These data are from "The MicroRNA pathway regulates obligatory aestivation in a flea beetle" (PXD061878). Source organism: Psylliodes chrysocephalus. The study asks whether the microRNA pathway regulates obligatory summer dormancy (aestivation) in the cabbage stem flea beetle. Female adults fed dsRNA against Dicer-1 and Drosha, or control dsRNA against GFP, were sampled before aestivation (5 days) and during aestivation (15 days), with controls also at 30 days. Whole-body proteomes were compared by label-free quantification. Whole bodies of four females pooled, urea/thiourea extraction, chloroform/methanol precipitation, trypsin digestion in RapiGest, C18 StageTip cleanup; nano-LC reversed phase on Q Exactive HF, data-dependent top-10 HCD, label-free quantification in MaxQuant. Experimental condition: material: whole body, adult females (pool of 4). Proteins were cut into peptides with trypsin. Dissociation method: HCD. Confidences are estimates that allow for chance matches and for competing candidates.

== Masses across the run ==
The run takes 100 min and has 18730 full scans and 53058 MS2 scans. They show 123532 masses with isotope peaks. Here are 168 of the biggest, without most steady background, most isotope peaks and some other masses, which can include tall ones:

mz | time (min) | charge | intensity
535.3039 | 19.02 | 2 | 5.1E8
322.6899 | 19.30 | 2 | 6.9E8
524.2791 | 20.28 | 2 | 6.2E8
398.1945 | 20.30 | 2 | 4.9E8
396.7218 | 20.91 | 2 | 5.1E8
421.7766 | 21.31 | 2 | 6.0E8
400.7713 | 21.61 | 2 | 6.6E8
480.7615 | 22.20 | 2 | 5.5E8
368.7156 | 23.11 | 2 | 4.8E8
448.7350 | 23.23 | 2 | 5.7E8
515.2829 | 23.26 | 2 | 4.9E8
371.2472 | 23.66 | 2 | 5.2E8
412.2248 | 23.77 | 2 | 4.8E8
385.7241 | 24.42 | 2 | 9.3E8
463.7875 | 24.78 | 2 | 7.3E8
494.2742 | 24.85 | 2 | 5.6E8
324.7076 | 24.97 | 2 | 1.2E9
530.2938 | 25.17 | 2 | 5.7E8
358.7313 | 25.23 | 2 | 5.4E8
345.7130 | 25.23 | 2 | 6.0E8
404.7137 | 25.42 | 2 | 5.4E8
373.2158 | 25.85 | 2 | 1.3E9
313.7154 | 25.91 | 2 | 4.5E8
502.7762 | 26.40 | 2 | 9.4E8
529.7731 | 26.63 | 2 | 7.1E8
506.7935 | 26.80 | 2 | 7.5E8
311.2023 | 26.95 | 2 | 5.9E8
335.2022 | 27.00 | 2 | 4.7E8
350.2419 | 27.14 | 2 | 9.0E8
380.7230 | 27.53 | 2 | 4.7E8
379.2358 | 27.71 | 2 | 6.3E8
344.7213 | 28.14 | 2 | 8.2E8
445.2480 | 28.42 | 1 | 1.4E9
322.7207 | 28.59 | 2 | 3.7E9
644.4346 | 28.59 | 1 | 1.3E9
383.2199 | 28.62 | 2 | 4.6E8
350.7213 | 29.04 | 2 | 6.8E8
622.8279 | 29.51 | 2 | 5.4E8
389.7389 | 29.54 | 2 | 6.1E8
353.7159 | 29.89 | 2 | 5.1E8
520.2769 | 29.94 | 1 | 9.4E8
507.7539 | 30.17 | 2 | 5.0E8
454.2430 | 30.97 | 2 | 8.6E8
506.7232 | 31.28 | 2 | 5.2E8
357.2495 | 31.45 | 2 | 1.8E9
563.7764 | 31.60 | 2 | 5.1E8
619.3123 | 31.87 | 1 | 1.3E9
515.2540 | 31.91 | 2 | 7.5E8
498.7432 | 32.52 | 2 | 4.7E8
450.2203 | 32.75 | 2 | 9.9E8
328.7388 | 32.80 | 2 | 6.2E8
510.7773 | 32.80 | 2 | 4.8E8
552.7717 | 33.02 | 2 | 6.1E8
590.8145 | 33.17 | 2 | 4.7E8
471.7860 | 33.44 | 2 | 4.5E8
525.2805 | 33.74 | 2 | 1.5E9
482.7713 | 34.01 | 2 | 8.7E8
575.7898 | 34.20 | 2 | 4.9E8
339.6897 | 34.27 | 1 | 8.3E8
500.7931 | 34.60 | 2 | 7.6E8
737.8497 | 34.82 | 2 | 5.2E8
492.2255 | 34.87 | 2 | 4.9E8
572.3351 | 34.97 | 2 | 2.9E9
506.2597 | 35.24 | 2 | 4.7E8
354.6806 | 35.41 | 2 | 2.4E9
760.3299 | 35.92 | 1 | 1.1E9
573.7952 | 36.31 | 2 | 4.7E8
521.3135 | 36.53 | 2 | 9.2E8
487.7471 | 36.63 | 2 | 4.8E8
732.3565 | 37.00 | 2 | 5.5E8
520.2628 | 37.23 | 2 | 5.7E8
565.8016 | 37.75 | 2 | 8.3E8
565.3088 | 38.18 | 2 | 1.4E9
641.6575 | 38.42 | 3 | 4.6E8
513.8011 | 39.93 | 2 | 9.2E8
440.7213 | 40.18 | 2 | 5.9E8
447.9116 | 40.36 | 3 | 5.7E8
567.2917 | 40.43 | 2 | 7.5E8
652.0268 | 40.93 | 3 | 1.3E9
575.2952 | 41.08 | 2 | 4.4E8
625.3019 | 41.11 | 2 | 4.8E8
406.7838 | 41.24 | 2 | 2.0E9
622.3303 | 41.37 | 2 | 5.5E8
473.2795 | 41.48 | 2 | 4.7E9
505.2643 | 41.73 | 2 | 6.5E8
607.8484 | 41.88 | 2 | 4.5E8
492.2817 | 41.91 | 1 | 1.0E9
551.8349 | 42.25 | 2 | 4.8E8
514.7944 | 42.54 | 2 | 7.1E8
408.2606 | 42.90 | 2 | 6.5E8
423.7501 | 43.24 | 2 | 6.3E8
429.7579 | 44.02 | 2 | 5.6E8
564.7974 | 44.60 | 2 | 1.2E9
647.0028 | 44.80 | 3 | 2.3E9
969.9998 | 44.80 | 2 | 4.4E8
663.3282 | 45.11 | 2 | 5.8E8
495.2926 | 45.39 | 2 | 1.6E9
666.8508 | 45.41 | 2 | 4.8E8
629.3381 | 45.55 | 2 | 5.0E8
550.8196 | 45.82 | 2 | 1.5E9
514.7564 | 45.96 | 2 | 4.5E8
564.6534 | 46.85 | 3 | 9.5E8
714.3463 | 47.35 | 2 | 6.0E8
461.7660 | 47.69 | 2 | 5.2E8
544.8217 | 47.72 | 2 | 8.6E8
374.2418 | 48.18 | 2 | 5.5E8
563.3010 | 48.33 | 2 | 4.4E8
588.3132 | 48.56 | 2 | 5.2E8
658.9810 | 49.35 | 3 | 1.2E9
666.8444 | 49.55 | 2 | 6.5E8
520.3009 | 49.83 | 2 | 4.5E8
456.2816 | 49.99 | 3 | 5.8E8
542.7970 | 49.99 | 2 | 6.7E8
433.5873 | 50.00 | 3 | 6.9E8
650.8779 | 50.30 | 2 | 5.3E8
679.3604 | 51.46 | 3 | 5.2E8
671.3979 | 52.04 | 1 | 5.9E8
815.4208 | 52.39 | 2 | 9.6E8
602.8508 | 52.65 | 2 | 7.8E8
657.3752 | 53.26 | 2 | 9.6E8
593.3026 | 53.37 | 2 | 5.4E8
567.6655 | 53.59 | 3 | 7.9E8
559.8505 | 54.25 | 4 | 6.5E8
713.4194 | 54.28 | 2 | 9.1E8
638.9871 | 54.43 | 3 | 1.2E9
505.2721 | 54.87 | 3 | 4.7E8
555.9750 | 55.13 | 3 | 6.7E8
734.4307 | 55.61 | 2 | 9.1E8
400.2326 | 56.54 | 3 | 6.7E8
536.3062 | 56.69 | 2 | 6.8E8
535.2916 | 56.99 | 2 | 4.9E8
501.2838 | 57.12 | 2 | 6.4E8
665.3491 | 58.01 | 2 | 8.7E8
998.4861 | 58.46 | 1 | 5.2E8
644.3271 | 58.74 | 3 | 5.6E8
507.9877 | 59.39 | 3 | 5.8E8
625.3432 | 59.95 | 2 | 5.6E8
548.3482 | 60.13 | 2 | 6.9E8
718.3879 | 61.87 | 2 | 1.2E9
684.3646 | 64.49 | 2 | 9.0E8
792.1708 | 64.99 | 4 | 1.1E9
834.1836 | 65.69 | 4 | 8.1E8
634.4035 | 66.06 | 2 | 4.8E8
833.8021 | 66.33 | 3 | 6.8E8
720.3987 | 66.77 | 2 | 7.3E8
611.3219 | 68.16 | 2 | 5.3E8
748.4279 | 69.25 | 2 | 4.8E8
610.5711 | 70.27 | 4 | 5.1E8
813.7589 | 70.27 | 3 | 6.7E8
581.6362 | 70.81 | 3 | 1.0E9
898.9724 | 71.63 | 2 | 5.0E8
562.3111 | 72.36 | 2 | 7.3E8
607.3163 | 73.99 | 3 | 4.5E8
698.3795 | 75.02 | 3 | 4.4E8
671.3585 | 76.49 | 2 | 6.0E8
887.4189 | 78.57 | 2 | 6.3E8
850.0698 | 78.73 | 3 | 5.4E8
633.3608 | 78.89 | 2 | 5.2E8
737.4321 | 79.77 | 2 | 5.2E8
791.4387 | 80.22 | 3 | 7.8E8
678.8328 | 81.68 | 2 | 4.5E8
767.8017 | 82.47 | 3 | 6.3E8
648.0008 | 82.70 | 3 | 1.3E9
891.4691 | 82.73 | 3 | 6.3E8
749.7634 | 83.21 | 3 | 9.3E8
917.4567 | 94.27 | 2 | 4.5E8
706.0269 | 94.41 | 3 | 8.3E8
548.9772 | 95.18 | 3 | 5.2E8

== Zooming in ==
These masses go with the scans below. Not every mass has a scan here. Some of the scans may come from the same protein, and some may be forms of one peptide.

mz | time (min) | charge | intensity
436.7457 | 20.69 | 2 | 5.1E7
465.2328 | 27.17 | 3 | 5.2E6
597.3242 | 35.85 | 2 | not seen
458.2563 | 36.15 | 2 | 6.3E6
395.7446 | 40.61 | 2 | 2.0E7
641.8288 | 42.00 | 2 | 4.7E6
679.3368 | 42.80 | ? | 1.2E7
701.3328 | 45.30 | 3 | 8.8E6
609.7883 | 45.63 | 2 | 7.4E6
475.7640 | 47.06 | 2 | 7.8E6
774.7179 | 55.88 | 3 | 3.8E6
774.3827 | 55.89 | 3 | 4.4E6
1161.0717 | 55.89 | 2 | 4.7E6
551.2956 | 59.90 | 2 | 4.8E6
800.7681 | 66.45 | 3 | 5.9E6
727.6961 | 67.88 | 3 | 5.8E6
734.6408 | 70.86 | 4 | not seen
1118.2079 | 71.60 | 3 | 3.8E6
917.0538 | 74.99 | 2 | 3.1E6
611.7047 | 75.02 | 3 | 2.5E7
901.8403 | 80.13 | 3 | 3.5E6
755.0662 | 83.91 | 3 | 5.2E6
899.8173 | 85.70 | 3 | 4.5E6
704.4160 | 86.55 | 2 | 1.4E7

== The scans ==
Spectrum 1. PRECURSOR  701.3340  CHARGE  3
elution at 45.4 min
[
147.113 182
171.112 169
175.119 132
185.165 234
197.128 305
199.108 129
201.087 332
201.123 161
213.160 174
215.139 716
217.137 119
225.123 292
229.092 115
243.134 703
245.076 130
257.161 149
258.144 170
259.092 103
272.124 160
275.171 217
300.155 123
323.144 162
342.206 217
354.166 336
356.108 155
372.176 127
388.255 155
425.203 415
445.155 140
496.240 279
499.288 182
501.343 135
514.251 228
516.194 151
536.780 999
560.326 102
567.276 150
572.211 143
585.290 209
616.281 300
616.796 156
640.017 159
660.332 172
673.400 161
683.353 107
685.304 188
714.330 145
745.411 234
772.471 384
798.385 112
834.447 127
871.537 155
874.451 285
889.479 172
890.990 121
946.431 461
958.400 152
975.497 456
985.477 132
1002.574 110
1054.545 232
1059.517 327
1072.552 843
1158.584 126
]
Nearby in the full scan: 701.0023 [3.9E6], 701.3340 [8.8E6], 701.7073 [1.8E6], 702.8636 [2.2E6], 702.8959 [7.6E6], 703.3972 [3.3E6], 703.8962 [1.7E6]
Peptide matches: no confident match

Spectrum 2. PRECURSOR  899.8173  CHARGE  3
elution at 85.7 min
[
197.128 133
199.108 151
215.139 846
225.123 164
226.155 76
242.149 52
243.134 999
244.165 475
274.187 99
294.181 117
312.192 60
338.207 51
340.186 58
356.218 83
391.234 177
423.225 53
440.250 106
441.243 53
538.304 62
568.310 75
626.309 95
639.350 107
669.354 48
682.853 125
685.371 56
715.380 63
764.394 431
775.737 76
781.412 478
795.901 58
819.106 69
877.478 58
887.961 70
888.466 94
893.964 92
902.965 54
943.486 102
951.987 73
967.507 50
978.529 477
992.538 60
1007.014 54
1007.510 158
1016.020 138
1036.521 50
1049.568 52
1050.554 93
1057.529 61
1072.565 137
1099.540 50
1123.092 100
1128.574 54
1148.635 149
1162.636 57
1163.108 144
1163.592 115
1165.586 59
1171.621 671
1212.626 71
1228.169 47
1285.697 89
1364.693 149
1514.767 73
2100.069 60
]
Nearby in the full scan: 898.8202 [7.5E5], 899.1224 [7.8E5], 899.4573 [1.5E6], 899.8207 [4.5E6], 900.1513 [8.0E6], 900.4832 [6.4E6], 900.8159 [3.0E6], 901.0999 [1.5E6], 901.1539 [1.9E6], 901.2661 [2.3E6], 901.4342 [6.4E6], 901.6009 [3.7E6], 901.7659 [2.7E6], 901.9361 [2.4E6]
Peptide matches:
- EIIPTIQQFLNDHGLPEITFFPK (very high, 99%)
Protein: CHK kinase-like domain-containing protein (PSYICH_LOCUS6774, A0A9P0GAV4)
What each peak is: 199.108 internal-PT | 215.139 a2 | 225.123 b2-H2O | 226.155 y2-H2O | 242.149 internal-IQ | 243.134 b2 | 244.165 y2 | 294.181 internal-IPT-H2O | 312.192 internal-IPT | 338.207 b3-H2O | 340.186 internal-LPE | 356.218 b3 | 391.234 y3 | 440.250 internal-PTIQ | 441.243 y7++ | 538.304 y4 | 568.310 internal-PTIQQ | 639.350 y5 | 715.380 internal-PTIQQF | 781.412 y20+++ | 819.106 y21+++ | 887.961 y15++ | 888.466 y15++ isotope | 943.486 y16-NH3++ | 951.987 y16++ | 978.529 y8 | 1007.014 y17-H2O++ | 1007.510 y17-NH3++ | 1016.020 y17++ | 1072.565 y18++ | 1123.092 y19++ | 1148.635 y10 | 1163.108 y20-NH3++ | 1171.621 y20++ | 1285.697 y11 | 1514.767 y13

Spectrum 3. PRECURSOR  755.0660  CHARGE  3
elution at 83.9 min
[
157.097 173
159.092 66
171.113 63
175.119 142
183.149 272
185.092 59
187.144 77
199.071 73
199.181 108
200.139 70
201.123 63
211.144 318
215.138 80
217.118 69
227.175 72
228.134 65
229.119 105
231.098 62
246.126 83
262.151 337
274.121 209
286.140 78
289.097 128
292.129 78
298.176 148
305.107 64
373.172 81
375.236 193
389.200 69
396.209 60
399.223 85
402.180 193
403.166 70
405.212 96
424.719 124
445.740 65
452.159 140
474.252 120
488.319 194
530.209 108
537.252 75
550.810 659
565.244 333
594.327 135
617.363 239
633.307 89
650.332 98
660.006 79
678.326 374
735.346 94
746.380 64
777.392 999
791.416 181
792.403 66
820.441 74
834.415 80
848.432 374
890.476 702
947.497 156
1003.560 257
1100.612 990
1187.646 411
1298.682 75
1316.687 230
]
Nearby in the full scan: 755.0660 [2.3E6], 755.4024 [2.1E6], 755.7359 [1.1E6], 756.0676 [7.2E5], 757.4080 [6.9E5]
Peptide matches:
- LC[+57.0215]QYILGVESPLIC[+57.0215]EILSR (very high, 99%)
Protein: Endoplasmic reticulum lectin 1 (PSYICH_LOCUS2075, A0A9P0G8I1)
What each peak is: 157.097 internal-GV | 171.113 internal-LG | 175.119 y1 | 183.149 internal-PL-CO | 185.092 internal-SP | 199.181 internal-IL-CO | 201.123 internal-LS | 211.144 internal-PL | 227.175 internal-IL | 229.119 internal-VE | 246.126 a2 | 262.151 y2 | 274.121 b2 | 286.140 internal-GVE | 289.097 internal-C[+57.0215]Q | 292.129 internal-QY | 298.176 internal-SPL | 373.172 internal-GVES | 375.236 y3 | 389.200 y6++ | 399.223 internal-LGVE | 402.180 b3 | 403.166 internal-IC[+57.0215]E | 405.212 internal-QYI | 445.740 y7++ | 452.159 internal-C[+57.0215]QY | 488.319 y4 | 537.252 a4 | 550.810 y9++ | 565.244 b4 | 594.327 y10++ | 617.363 y5 | 650.332 y11-NH3++ | 678.326 b5 | 777.392 y6 | 791.416 b6 | 820.441 a7 | 848.432 b7 | 890.476 y7 | 947.497 b8 | 1003.560 y8 | 1100.612 y9 | 1187.646 y10 | 1298.682 y11-H2O | 1316.687 y11

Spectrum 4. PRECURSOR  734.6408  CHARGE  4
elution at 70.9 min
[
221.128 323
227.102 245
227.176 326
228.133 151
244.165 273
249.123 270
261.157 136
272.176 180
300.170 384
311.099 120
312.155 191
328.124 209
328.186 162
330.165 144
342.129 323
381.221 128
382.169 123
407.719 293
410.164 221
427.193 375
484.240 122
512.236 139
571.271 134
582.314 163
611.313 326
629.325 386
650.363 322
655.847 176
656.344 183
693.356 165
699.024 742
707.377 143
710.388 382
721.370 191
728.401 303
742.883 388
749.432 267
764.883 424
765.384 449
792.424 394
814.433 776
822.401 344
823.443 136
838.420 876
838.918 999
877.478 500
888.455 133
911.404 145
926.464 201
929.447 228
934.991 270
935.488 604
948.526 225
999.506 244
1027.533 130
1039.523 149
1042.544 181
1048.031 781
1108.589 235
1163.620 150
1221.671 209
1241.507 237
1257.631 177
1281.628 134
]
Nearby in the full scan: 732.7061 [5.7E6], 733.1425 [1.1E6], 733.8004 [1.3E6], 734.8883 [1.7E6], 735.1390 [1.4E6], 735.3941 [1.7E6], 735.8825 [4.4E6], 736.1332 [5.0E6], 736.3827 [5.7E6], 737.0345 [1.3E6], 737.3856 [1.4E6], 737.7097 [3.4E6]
Peptide matches:
- LWVETVLPEDGLVNLSQLDPQAHHPK (very high, 99%)
Protein: RAVE complex protein Rav1 C-terminal domain-containing protein (PSYICH_LOCUS7139, A0A9P0CXE4)
What each peak is: 227.102 internal-PE | 228.133 internal-NL | 244.165 y2 | 272.176 a2 | 300.170 b2 | 312.155 internal-VET-H2O | 330.165 internal-VET | 342.129 internal-PED | 381.221 y3 | 407.719 y7++ | 512.236 internal-PEDGL | 571.271 internal-PQAHH | 611.313 b5-H2O | 629.325 b5 | 699.024 y19+++ | 710.388 b6-H2O | 728.401 b6 | 742.883 y13++ | 792.424 y14++ | 814.433 y7 | 877.478 y16++ | 926.464 y17-NH3++ | 934.991 y17++ | 999.506 y18++ | 1039.523 y19-NH3++ | 1042.544 y9 | 1048.031 y19++ | 1257.631 y11

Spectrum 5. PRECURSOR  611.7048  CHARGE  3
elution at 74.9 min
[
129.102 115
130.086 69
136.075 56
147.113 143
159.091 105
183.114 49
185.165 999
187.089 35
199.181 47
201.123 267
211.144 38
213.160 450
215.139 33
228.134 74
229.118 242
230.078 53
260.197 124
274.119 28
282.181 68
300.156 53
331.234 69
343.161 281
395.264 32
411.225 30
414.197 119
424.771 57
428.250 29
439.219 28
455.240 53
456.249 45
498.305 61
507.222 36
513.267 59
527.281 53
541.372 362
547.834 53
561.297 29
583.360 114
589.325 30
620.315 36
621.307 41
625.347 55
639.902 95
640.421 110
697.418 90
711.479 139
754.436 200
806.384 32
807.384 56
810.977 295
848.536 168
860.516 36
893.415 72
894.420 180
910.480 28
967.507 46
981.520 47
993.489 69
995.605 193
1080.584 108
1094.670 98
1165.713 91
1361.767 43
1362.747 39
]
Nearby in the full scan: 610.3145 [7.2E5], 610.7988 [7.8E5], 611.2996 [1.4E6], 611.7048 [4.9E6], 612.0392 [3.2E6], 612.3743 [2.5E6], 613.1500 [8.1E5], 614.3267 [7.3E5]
Peptide matches:
- LVLNDLAVFHAVPLALK (very high, 99%)
Protein: CHK kinase-like domain-containing protein (PSYICH_LOCUS6774, A0A9P0GAV4)
What each peak is: 129.102 y1-H2O | 130.086 y1-NH3 | 147.113 y1 | 185.165 a2 | 201.123 internal-DL-CO | 211.144 internal-PL | 213.160 b2 | 228.134 internal-LN | 229.118 internal-DL | 230.078 internal-ND | 260.197 y2 | 282.181 internal-PLA | 300.156 internal-DLA | 331.234 y3 | 343.161 internal-LND | 395.264 internal-PLAL | 414.197 internal-NDLA | 424.771 y8++ | 455.240 internal-AVFH | 456.249 internal-LNDL | 498.305 y9++ | 541.372 y5 | 547.834 y10++ | 583.360 y11++ | 639.902 y12++ | 697.418 y13++ | 711.479 y7 | 754.436 y14++ | 810.977 y15++ | 848.536 y8 | 860.516 y16++ | 995.605 y9 | 1094.670 y10 | 1165.713 y11

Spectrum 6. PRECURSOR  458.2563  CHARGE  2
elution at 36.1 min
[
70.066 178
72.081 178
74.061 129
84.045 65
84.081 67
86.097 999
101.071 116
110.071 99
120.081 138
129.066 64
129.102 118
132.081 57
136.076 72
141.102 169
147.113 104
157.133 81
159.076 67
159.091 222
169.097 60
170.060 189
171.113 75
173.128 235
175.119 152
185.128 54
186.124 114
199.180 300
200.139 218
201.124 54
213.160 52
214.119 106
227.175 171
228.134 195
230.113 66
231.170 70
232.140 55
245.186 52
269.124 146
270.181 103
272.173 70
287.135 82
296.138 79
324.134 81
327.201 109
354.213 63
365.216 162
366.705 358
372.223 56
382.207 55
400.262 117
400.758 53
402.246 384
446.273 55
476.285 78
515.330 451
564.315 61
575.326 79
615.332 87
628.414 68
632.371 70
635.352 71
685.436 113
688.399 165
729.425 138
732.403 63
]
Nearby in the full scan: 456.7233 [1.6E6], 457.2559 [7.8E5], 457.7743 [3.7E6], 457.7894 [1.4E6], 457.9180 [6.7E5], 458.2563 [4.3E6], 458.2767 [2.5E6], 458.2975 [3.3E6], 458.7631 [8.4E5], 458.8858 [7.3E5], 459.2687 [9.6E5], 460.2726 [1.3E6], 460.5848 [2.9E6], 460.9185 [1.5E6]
Peptide matches:
- WPGVTSLR (high, 95%)
Protein: RAVE complex protein Rav1 C-terminal domain-containing protein (PSYICH_LOCUS7139, A0A9P0CXE4)
What each peak is: 70.066 Imm-P | 72.081 Imm-V | 74.061 Imm-T | 86.097 Imm-L/I | 159.091 Imm-W | 175.119 y1 | 365.216 y7++ | 476.285 y4 | 632.371 y6 | 729.425 y7
Another precursor seems to contribute: GATGILGLGR, 2+, precursor 457.77. Ions: 129.066 b2 | 230.113 b3 | 232.140 y2 | 287.135 b4 | 402.246 y4 | 515.330 y5 | 628.414 y6 | 685.436 y7

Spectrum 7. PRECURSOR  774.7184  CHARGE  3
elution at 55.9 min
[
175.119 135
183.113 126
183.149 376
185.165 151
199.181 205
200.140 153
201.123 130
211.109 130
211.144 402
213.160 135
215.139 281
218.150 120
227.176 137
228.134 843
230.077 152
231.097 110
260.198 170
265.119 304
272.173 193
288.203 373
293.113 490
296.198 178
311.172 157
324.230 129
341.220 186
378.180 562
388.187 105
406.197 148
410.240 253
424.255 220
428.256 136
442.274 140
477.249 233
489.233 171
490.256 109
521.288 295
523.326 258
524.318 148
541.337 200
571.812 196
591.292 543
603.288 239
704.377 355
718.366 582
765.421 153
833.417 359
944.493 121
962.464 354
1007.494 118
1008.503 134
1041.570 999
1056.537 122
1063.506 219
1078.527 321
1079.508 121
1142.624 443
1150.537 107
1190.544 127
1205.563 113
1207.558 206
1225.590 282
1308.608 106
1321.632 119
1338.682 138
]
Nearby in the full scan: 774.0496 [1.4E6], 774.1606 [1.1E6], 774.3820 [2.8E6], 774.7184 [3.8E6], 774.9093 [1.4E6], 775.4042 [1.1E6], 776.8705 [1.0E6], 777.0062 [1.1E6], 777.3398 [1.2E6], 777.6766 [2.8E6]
Peptide matches:
- INLTVINDETGSTEEINVC[+57.0215]AK selected as M+2 (very high, 98%)
Protein: CHK kinase-like domain-containing protein (PSYICH_LOCUS6774, A0A9P0GAV4)
What each peak is: 200.140 a2 | 201.123 y2-NH3 | 211.109 b2-NH3 | 218.150 y2 | 228.134 b2 | 341.220 b3 | 378.180 y3 | 424.255 b4-H2O | 477.249 y4 | 523.326 b5-H2O | 541.337 b5 | 591.292 y5 | 704.377 y6 | 833.417 y7 | 962.464 y8 | 1063.506 y9 | 1150.537 y10 | 1190.544 y11-NH3 | 1207.558 y11 | 1308.608 y12

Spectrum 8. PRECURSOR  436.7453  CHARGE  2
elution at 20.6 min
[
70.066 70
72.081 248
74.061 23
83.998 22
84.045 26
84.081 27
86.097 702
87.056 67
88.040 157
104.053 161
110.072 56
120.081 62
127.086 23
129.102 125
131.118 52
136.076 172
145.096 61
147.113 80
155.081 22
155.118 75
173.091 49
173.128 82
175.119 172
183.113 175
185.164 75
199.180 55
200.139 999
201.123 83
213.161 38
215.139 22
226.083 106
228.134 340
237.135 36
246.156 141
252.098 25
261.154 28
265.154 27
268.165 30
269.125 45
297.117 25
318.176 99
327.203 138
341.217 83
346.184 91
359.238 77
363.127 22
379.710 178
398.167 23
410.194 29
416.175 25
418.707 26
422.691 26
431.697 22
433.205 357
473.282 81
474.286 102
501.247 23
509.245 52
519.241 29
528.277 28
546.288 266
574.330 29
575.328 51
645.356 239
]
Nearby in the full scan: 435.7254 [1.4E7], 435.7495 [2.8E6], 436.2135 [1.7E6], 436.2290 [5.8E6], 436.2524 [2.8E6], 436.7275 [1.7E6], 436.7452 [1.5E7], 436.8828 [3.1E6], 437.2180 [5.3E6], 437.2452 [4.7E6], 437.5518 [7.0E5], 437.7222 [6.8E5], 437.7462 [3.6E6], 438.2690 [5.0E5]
Peptide matches: not identified

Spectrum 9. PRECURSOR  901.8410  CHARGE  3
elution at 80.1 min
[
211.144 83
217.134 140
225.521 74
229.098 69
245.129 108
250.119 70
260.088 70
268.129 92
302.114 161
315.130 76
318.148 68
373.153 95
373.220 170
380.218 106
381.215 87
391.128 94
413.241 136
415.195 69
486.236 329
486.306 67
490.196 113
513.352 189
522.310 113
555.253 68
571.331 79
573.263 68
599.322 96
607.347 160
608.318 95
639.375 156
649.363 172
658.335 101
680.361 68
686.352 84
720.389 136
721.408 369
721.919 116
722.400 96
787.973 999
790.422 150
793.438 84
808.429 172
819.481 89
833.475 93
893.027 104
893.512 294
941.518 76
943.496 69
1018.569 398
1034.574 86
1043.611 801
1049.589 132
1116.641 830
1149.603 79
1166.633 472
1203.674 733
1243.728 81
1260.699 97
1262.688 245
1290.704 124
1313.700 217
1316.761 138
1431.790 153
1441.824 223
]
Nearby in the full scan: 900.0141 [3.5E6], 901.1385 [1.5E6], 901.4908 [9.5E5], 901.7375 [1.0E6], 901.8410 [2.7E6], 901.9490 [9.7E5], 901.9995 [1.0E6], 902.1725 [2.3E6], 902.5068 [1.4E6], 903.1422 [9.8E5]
Peptide matches:
- THQQLLSPLPFPTSLPLLAASVASSK (high, 90%)
Protein: RAVE complex protein Rav1 C-terminal domain-containing protein (PSYICH_LOCUS7139, A0A9P0CXE4)
What each peak is: 522.310 y11++ | 608.318 b5 | 649.363 y7 | 720.389 y8 | 721.408 b6 | 790.422 b7-H2O | 808.429 b7 | 833.475 y9 | 1018.569 b9 | 1043.611 y11 | 1243.728 y13 | 1262.688 b11 | 1441.824 y15
Another precursor seems to contribute: LAWDISPSLAVYLPTR, 2+, precursor 901.49. Ions: 373.220 y3 | 486.236 b4 | 486.306 y4 | 599.322 b5 | 686.352 b6 | 1116.641 y10 | 1203.674 y11 | 1316.761 y12 | 1431.790 y13

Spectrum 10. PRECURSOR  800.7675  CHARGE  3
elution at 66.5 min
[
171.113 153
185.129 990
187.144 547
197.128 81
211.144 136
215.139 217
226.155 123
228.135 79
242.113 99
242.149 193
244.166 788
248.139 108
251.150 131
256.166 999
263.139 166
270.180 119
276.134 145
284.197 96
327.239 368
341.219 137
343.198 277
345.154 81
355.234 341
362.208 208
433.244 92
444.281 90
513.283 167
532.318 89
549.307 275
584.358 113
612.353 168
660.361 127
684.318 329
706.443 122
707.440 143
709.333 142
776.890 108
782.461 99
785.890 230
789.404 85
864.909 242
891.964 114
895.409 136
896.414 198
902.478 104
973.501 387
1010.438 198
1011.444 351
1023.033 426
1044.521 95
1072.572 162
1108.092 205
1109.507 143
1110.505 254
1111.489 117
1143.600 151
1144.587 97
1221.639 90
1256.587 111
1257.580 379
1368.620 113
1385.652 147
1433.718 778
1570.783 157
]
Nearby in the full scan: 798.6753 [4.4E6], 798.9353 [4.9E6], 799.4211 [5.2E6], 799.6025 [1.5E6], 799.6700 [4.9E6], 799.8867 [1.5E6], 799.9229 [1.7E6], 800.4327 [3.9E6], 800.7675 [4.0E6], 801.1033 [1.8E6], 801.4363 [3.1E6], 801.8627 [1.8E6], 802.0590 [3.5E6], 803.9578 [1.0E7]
Peptide matches:
- LAAVVYVIHPDYGVLESESLPK selected as M+1 (very high, 99%)
Protein: Uncharacterized protein (PSYICH_LOCUS3435, A0A9P0CIC8)
What each peak is: 171.113 internal-AV | 185.129 b2 | 211.144 internal-LP | 226.155 y2-H2O | 242.149 internal-AAV | 244.166 y2 | 251.150 internal-IH | 256.166 b3 | 263.139 internal-VY | 270.180 internal-AVV | 327.239 a4 | 341.219 internal-AAVV | 355.234 b4 | 362.208 internal-VVY | 433.244 internal-AVVY | 444.281 y4 | 513.283 internal-YVIH | 532.318 b10++ | 660.361 y6 | 776.890 y14-H2O++ | 785.890 y14++ | 789.404 y7 | 891.964 y16++ | 902.478 y8 | 973.501 y17++ | 1023.033 y18++ | 1072.572 y19++ | 1108.092 y20++ | 1143.600 y21++ | 1221.639 y11 | 1433.718 y13 | 1570.783 y14

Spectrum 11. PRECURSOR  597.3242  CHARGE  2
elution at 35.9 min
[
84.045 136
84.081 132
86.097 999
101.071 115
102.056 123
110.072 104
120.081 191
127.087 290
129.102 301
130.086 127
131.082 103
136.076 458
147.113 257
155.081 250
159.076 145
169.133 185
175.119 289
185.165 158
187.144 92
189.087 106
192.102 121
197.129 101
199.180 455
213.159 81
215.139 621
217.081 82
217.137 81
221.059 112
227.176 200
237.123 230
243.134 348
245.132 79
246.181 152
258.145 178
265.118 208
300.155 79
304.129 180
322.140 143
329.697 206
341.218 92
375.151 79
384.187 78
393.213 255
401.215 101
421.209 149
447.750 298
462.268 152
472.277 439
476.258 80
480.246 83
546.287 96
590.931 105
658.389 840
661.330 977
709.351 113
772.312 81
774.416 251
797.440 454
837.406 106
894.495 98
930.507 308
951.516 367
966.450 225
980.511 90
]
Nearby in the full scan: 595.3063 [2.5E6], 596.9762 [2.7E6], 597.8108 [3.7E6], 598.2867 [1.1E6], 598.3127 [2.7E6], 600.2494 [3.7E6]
Peptide matches:
- LEGPPLDPEVK (very high, 99%)
Protein: Uncharacterized protein (PSYICH_LOCUS10403, A0A9P0GC65)
What each peak is: 84.045 Imm-E-H2O | 84.081 Imm-K-NH3 | 86.097 Imm-L/I | 102.056 Imm-E | 129.102 y1-H2O | 130.086 y1-NH3 | 147.113 y1 | 215.139 a2 | 243.134 b2 | 246.181 y2 | 300.155 b3 | 447.750 y8++ | 472.277 y4 | 476.258 y9++ | 797.440 y7 | 894.495 y8 | 951.516 y9

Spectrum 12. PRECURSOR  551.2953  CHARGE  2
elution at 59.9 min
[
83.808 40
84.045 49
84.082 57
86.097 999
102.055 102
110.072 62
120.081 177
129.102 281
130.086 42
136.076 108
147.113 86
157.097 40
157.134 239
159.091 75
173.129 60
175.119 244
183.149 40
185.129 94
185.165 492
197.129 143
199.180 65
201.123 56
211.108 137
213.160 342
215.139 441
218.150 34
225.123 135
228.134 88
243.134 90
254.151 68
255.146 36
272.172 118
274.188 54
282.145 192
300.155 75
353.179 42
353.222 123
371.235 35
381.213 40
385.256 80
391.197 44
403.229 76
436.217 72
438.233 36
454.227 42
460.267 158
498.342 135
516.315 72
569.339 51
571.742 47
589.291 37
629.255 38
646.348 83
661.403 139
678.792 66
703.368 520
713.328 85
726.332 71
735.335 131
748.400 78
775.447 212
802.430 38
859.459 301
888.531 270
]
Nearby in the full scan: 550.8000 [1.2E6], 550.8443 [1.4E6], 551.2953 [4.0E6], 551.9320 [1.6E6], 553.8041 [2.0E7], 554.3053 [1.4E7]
Peptide matches:
- ELGVGWWVR (very high, 99%)
Protein: RAVE complex protein Rav1 C-terminal domain-containing protein (PSYICH_LOCUS7139, A0A9P0CXE4)
What each peak is: 84.045 Imm-E-H2O | 86.097 Imm-L/I | 102.055 a1 | 129.102 internal-GV-CO | 157.097 internal-GV | 159.091 Imm-W | 175.119 y1 | 215.139 a2 | 225.123 b2-H2O | 243.134 b2 | 274.188 y2 | 282.145 b3-H2O | 300.155 b3 | 381.213 b4-H2O | 438.233 b5-H2O | 460.267 y3 | 646.348 y4 | 703.368 y5 | 802.430 y6 | 859.459 y7
Another precursor seems to contribute: LVINYLLPR, 2+, precursor 550.84. Ions: 213.160 b2 | 272.172 y2 | 385.256 y3 | 498.342 y4 | 661.403 y5 | 775.447 y6 | 888.531 y7

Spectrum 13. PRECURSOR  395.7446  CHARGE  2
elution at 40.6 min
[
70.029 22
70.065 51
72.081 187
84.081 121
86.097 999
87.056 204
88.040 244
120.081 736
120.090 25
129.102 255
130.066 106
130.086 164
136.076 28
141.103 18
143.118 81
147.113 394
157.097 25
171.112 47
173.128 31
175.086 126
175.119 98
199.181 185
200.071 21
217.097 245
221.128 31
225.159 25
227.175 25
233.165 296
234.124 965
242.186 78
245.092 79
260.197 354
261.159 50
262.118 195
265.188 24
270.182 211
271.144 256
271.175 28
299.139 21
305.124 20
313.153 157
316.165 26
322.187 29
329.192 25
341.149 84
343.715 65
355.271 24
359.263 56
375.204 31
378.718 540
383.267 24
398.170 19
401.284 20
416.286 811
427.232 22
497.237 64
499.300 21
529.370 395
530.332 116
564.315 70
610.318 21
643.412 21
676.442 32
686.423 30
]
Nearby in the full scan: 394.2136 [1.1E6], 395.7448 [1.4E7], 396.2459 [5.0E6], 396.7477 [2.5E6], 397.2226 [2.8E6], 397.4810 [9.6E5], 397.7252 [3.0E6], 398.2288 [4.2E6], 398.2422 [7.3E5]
Peptide matches:
- NFLGVLK (very high, 99%)
Protein: CHK kinase-like domain-containing protein (PSYICH_LOCUS6774, A0A9P0GAV4)
What each peak is: 72.081 Imm-V | 84.081 Imm-K-NH3 | 86.097 Imm-L/I | 87.056 a1 | 120.081 Imm-F | 129.102 y1-H2O | 130.086 y1-NH3 | 143.118 internal-LG-CO | 147.113 y1 | 157.097 internal-GV | 171.112 internal-LG | 233.165 internal-FL-CO | 234.124 a2 | 242.186 y2-H2O | 245.092 b2-NH3 | 260.197 y2 | 261.159 internal-FL | 262.118 b2 | 265.188 y5++ | 270.182 internal-LGV | 359.263 y3 | 375.204 b3 | 383.267 internal-LGVL | 416.286 y4 | 529.370 y5 | 676.442 y6

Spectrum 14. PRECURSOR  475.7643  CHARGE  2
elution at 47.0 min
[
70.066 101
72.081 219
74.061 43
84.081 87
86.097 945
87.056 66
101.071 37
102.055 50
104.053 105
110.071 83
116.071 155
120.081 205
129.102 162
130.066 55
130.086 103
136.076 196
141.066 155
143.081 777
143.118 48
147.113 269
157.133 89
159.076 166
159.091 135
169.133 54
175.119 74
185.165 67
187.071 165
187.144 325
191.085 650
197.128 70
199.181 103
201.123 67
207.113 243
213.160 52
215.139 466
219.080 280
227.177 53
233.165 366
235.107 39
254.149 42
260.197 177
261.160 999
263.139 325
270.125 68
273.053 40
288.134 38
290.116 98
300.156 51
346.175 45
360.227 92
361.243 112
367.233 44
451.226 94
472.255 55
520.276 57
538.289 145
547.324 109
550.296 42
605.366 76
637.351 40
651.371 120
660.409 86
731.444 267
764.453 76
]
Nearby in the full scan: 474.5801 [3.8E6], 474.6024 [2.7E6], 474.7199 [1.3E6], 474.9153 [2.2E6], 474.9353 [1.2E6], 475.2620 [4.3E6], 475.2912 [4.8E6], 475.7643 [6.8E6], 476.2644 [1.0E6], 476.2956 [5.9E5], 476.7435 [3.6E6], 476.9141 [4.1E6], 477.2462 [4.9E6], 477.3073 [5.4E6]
Peptide matches:
- SMALWTLK selected as M+1 (very high, 99%)
Protein: RAVE complex protein Rav1 C-terminal domain-containing protein (PSYICH_LOCUS7139, A0A9P0CXE4)
What each peak is: 74.061 Imm-T | 84.081 Imm-K-NH3 | 86.097 Imm-L/I | 104.053 Imm-M | 129.102 y1-H2O | 130.086 y1-NH3 | 147.113 y1 | 159.091 Imm-W | 191.085 a2 | 219.080 b2 | 260.197 y2 | 290.116 b3 | 361.243 y3 | 472.255 internal-ALWT | 547.324 y4 | 660.409 y5 | 731.444 y6

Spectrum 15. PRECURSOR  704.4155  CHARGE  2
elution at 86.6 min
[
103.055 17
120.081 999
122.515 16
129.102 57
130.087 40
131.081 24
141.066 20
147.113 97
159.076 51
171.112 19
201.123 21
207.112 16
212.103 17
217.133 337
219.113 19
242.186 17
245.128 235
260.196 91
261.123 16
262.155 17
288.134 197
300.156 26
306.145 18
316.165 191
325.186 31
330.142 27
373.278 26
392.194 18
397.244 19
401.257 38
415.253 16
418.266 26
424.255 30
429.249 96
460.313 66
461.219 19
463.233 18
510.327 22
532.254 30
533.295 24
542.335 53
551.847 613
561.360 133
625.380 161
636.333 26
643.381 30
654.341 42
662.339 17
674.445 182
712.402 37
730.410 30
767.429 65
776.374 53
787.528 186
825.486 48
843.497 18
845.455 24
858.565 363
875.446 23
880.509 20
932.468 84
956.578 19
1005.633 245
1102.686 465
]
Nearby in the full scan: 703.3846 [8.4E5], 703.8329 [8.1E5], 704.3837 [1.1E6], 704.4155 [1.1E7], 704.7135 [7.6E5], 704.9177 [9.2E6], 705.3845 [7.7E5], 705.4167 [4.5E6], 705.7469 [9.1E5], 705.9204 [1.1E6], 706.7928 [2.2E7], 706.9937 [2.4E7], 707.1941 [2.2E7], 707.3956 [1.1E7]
Peptide matches:
- ASFPFALLTSILK (very high, 99%)
Protein: CHK kinase-like domain-containing protein (PSYICH_LOCUS6774, A0A9P0GAV4)
What each peak is: 120.081 Imm-F | 129.102 y1-H2O | 130.087 y1-NH3 | 131.081 a2 | 141.066 b2-H2O | 147.113 y1 | 159.076 b2 | 201.123 internal-SI | 217.133 internal-FP-CO | 219.113 internal-FA | 242.186 y2-H2O | 245.128 internal-FP | 260.196 y2 | 288.134 b3-H2O | 306.145 b3 | 316.165 internal-PFA | 373.278 y3 | 392.194 internal-FPF | 415.253 internal-LLTS | 429.249 internal-PFAL | 460.313 y4 | 463.233 internal-FPFA | 532.254 b5-H2O | 542.335 internal-PFALL | 551.847 y10++ | 561.360 y5 | 625.380 y11++ | 643.381 internal-PFALLT | 674.445 y6 | 787.528 y7 | 858.565 y8 | 1005.633 y9 | 1102.686 y10

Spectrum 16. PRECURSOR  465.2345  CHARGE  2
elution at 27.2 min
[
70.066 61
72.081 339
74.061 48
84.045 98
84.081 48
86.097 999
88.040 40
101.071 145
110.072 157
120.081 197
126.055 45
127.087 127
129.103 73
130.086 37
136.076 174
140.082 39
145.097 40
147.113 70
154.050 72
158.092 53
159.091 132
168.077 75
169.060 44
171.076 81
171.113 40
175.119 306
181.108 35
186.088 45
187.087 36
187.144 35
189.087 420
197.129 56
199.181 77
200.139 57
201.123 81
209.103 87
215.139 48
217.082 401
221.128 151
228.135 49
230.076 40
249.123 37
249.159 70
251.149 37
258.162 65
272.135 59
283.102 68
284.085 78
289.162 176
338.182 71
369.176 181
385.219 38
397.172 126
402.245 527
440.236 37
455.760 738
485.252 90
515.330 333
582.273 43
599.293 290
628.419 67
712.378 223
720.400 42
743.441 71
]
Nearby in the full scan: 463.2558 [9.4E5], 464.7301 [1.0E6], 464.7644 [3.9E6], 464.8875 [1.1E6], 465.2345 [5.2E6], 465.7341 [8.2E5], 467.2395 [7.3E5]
Peptide matches:
- SEINFYR selected as M+1 (high, 90%)
Protein: CHK kinase-like domain-containing protein (PSYICH_LOCUS6774, A0A9P0GAV4)
What each peak is: 84.045 Imm-E-H2O | 86.097 Imm-L/I | 120.081 Imm-F | 136.076 Imm-Y | 158.092 y1-NH3 | 175.119 y1 | 189.087 a2 | 217.082 b2 | 338.182 y2 | 485.252 y3 | 582.273 y4-NH3 | 599.293 y4 | 712.378 y5

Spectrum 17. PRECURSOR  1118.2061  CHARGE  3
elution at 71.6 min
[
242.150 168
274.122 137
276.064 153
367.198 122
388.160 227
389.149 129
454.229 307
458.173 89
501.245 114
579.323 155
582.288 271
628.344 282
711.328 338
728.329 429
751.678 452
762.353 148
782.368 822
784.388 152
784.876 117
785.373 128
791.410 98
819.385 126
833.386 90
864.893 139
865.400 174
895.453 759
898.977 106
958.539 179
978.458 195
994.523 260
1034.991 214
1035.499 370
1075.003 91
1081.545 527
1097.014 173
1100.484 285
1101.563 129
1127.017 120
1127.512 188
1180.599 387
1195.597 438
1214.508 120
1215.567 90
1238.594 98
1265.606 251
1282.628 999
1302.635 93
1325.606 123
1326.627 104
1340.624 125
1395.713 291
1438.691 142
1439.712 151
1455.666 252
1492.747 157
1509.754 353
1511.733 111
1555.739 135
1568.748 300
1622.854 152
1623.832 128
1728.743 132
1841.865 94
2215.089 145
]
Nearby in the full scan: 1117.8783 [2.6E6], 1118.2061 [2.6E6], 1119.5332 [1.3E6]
Peptide matches:
- IQISHPEFEVC[+57.0215]DLC[+57.0215]LNLSNSVIAEQSGYK selected as M+2 (very high, 99%)
Protein: Uncharacterized protein (PSYICH_LOCUS10403, A0A9P0GC65)
What each peak is: 242.150 b2 | 274.122 internal-LC[+57.0215] | 276.064 internal-C[+57.0215]D | 367.198 y3 | 389.149 internal-EVC[+57.0215] | 454.229 y4 | 579.323 b5 | 582.288 y5 | 711.328 y6 | 728.329 b12++ | 782.368 y7 | 784.876 b13++ | 785.373 b13++ isotope | 864.893 b14++ | 865.400 b14++ isotope | 895.453 y8 | 978.458 b16++ | 994.523 y9 | 1034.991 b17++ | 1035.499 b17++ isotope | 1081.545 b9 | 1127.017 b19-NH3++ | 1127.512 b19-NH3++ isotope | 1180.599 b10 | 1195.597 y11 | 1265.606 y12-NH3 | 1282.628 y12 | 1340.624 b11 | 1395.713 y13 | 1455.666 b12 | 1492.747 y14-NH3 | 1509.754 y14 | 1568.748 b13 | 1622.854 y15 | 1728.743 b14 | 1841.865 b15

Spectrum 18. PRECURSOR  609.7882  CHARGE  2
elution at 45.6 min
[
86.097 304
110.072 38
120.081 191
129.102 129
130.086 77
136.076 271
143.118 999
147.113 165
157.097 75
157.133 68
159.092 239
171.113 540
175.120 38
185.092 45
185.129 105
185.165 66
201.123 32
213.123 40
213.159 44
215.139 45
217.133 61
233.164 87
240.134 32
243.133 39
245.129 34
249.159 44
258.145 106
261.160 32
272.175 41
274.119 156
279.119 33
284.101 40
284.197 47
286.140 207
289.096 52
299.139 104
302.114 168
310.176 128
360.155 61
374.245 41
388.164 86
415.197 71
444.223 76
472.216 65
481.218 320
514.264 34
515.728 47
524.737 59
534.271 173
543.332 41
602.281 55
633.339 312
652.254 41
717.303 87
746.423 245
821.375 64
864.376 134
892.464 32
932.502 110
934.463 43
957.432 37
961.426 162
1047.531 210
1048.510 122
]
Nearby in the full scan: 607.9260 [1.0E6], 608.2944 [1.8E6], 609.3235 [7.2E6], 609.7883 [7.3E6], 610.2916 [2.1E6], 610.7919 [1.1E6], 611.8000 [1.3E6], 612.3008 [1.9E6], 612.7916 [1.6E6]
Peptide matches:
- GLSPFDYEYK (very high, 99%)
Protein: CHK kinase-like domain-containing protein (PSYICH_LOCUS6774, A0A9P0GAV4)
What each peak is: 86.097 Imm-L/I | 120.081 Imm-F | 129.102 y1-H2O | 130.086 y1-NH3 | 136.076 Imm-Y | 143.118 a2 | 147.113 y1 | 157.097 internal-SP-CO | 171.113 b2 | 185.092 internal-SP | 201.123 internal-LS | 217.133 internal-PF-CO | 240.134 b3-H2O | 245.129 internal-PF | 258.145 b3 | 310.176 y2 | 360.155 internal-PFD | 472.216 y7-H2O++ | 481.218 y7++ | 515.728 y8-H2O++ | 524.737 y8++ | 602.281 y4 | 717.303 y5 | 864.376 y6 | 961.426 y7

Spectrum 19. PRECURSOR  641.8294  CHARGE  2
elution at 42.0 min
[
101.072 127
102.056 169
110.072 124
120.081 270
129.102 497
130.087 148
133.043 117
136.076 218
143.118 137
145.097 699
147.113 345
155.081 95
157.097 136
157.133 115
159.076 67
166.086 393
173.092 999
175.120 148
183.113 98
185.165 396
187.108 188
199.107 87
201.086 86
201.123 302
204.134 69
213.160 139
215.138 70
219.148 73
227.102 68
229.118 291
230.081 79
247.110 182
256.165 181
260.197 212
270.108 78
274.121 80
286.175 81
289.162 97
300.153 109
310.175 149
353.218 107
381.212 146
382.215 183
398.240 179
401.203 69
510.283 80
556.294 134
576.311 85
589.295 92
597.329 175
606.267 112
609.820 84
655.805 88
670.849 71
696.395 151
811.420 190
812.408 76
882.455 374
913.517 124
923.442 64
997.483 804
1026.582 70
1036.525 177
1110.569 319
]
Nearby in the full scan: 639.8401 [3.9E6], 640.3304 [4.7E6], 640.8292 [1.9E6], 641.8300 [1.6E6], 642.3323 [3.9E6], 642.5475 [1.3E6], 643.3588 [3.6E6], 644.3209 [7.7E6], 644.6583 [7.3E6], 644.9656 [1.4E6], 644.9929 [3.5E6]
Peptide matches:
- TAIDADVSSLYK (very high, 99%)
Protein: Uncharacterized protein (PSYICH_LOCUS3435, A0A9P0CIC8)
What each peak is: 129.102 y1-H2O | 130.087 y1-NH3 | 136.076 Imm-Y | 145.097 a2 | 147.113 y1 | 155.081 b2-H2O | 173.092 b2 | 183.113 internal-SL-H2O | 187.108 internal-VS | 201.123 internal-SL | 229.118 internal-ID | 286.175 b3 | 300.153 internal-AID | 310.175 y2 | 401.203 b4 | 597.329 y5 | 696.395 y6 | 811.420 y7 | 882.455 y8 | 997.483 y9 | 1110.569 y10

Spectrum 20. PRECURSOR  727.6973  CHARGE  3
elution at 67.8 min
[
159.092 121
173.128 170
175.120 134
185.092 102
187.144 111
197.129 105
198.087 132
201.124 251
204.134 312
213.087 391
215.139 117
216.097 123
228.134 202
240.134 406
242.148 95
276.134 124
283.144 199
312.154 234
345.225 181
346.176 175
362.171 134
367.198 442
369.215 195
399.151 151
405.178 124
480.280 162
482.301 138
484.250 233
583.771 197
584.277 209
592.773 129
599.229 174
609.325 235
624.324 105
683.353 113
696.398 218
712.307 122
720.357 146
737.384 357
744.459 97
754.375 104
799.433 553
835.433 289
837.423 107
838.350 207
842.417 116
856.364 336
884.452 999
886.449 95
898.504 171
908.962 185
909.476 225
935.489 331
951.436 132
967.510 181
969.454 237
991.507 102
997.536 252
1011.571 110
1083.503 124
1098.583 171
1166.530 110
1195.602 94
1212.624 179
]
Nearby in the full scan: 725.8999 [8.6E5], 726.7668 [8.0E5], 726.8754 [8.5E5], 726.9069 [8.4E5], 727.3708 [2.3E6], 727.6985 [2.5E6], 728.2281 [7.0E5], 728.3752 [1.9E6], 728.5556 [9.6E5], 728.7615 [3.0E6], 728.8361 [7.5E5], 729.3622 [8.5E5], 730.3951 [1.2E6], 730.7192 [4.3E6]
Peptide matches:
- EKPEGDEAINTLFQEIYGK (very high, 99%)
Protein: Uncharacterized protein (PSYICH_LOCUS10403, A0A9P0GC65)
What each peak is: 187.144 internal-TL-CO | 197.129 internal-TL-H2O | 198.087 internal-NT-H2O | 204.134 y2 | 215.139 internal-TL | 216.097 internal-NT | 228.134 internal-IN | 240.134 b2-H2O | 276.134 internal-FQ | 367.198 y3 | 399.151 internal-PEGD | 405.178 internal-FQE | 480.280 y4 | 583.771 b11-H2O++ | 584.277 b11-H2O++ isotope | 592.773 b11++ | 599.229 internal-PEGDEA | 609.325 y5 | 720.357 y6-NH3 | 737.384 y6 | 838.350 b8-H2O | 856.364 b8 | 884.452 y7 | 951.436 b9-H2O | 969.454 b9 | 997.536 y8 | 1083.503 b10 | 1098.583 y9 | 1166.530 b11-H2O | 1195.602 y10-NH3 | 1212.624 y10

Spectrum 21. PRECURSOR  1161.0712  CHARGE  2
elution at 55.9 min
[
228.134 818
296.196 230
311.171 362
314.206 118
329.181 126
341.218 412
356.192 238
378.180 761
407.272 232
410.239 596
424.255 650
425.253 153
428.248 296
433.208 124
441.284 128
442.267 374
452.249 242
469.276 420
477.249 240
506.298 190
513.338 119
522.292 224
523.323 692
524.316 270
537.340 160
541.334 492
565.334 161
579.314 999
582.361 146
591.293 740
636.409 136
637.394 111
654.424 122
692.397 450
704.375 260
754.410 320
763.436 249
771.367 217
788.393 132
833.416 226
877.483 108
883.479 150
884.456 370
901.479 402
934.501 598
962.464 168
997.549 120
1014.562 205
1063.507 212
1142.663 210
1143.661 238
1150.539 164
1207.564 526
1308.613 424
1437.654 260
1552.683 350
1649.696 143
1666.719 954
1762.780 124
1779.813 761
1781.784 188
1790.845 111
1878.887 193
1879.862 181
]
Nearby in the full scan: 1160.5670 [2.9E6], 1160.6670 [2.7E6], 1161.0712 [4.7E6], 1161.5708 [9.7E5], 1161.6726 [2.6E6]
Peptide matches:
- INLTVINDETGSTEEINVC[+57.0215]AK selected as M+1 (very high, 99%)
Protein: CHK kinase-like domain-containing protein (PSYICH_LOCUS6774, A0A9P0GAV4)
What each peak is: 228.134 b2 | 296.196 internal-LTV-H2O | 311.171 internal-NLT-H2O | 314.206 internal-LTV | 329.181 internal-NLT | 341.218 b3 | 378.180 y3 | 424.255 b4-H2O | 428.248 internal-NLTV | 442.267 b4 | 477.249 y4 | 513.338 a5 | 523.323 b5-H2O | 541.334 b5 | 591.293 y5 | 636.409 b6-H2O | 637.394 b6-NH3 | 654.424 b6 | 704.375 y6 | 833.416 y7 | 883.479 b8 | 962.464 y8 | 1063.507 y9 | 1150.539 y10 | 1207.564 y11 | 1308.613 y12 | 1437.654 y13 | 1552.683 y14 | 1649.696 y15-NH3 | 1666.719 y15 | 1762.780 y16-NH3 | 1779.813 y16 | 1878.887 y17

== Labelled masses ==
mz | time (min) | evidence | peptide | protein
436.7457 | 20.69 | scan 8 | unassigned | -
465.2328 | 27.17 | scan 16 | SEINFYR selected as M+1 | CHK kinase-like domain-containing protein (A0A9P0GAV4)
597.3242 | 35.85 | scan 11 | LEGPPLDPEVK | Uncharacterized protein (A0A9P0GC65)
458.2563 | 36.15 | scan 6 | WPGVTSLR | RAVE complex protein Rav1 C-terminal domain-containing protein (A0A9P0CXE4)
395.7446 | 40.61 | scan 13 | NFLGVLK | CHK kinase-like domain-containing protein (A0A9P0GAV4)
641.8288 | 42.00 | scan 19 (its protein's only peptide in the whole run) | TAIDADVSSLYK | Uncharacterized protein (A0A9P0CIC8) (rests on one peptide)
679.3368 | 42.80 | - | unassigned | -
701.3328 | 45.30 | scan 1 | unassigned | -
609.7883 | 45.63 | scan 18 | GLSPFDYEYK | CHK kinase-like domain-containing protein (A0A9P0GAV4)
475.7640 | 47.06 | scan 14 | SMALWTLK selected as M+1 | RAVE complex protein Rav1 C-terminal domain-containing protein (A0A9P0CXE4)
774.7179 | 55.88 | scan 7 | INLTVINDETGSTEEINVC[+57.0215]AK selected as M+2 | CHK kinase-like domain-containing protein (A0A9P0GAV4)
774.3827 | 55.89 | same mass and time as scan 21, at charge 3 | INLTVINDETGSTEEINVC[+57.0215]AK selected as M+1 | CHK kinase-like domain-containing protein (A0A9P0GAV4)
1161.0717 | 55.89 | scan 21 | INLTVINDETGSTEEINVC[+57.0215]AK selected as M+1 | CHK kinase-like domain-containing protein (A0A9P0GAV4)
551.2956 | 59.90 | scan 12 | ELGVGWWVR | RAVE complex protein Rav1 C-terminal domain-containing protein (A0A9P0CXE4)
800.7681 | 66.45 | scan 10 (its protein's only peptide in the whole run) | LAAVVYVIHPDYGVLESESLPK selected as M+1 | Uncharacterized protein (A0A9P0CIC8) (rests on one peptide)
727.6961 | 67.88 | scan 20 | EKPEGDEAINTLFQEIYGK | Uncharacterized protein (A0A9P0GC65)
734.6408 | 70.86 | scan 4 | LWVETVLPEDGLVNLSQLDPQAHHPK | RAVE complex protein Rav1 C-terminal domain-containing protein (A0A9P0CXE4)
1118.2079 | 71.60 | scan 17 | IQISHPEFEVC[+57.0215]DLC[+57.0215]LNLSNSVIAEQSGYK selected as M+2 | Uncharacterized protein (A0A9P0GC65)
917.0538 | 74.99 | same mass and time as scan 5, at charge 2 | LVLNDLAVFHAVPLALK | CHK kinase-like domain-containing protein (A0A9P0GAV4)
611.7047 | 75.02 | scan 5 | LVLNDLAVFHAVPLALK | CHK kinase-like domain-containing protein (A0A9P0GAV4)
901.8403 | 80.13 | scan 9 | THQQLLSPLPFPTSLPLLAASVASSK | RAVE complex protein Rav1 C-terminal domain-containing protein (A0A9P0CXE4)
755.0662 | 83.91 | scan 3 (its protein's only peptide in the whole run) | LC[+57.0215]QYILGVESPLIC[+57.0215]EILSR | Endoplasmic reticulum lectin 1 (A0A9P0G8I1) (rests on one peptide)
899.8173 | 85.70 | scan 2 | EIIPTIQQFLNDHGLPEITFFPK | CHK kinase-like domain-containing protein (A0A9P0GAV4)
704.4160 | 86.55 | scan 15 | ASFPFALLTSILK | CHK kinase-like domain-containing protein (A0A9P0GAV4)

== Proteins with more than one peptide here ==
- Scans 2, 5, 7, 13, 15, 16, 18 and 21: 7 peptides of CHK kinase-like domain-containing protein (PSYICH_LOCUS6774, A0A9P0GAV4). These scans cover residues 44-64, 82-111, 157-173, 206-218, 244-253 and 344-350 of its 410 residues.
- Scans 4, 6, 9, 12 and 14: 5 peptides of RAVE complex protein Rav1 C-terminal domain-containing protein (PSYICH_LOCUS7139, A0A9P0CXE4). These scans cover residues 284-309, 1635-1643, 1799-1806, 2172-2197 and 2292-2299 of its 3015 residues.
- Scans 10 and 19: 2 peptides of Uncharacterized protein (PSYICH_LOCUS3435, A0A9P0CIC8). These scans cover residues 113-146 of its 400 residues.
- Scans 11, 17 and 20: 3 peptides of Uncharacterized protein (PSYICH_LOCUS10403, A0A9P0GC65). These scans cover residues 52-80, 101-111 and 150-168 of its 215 residues.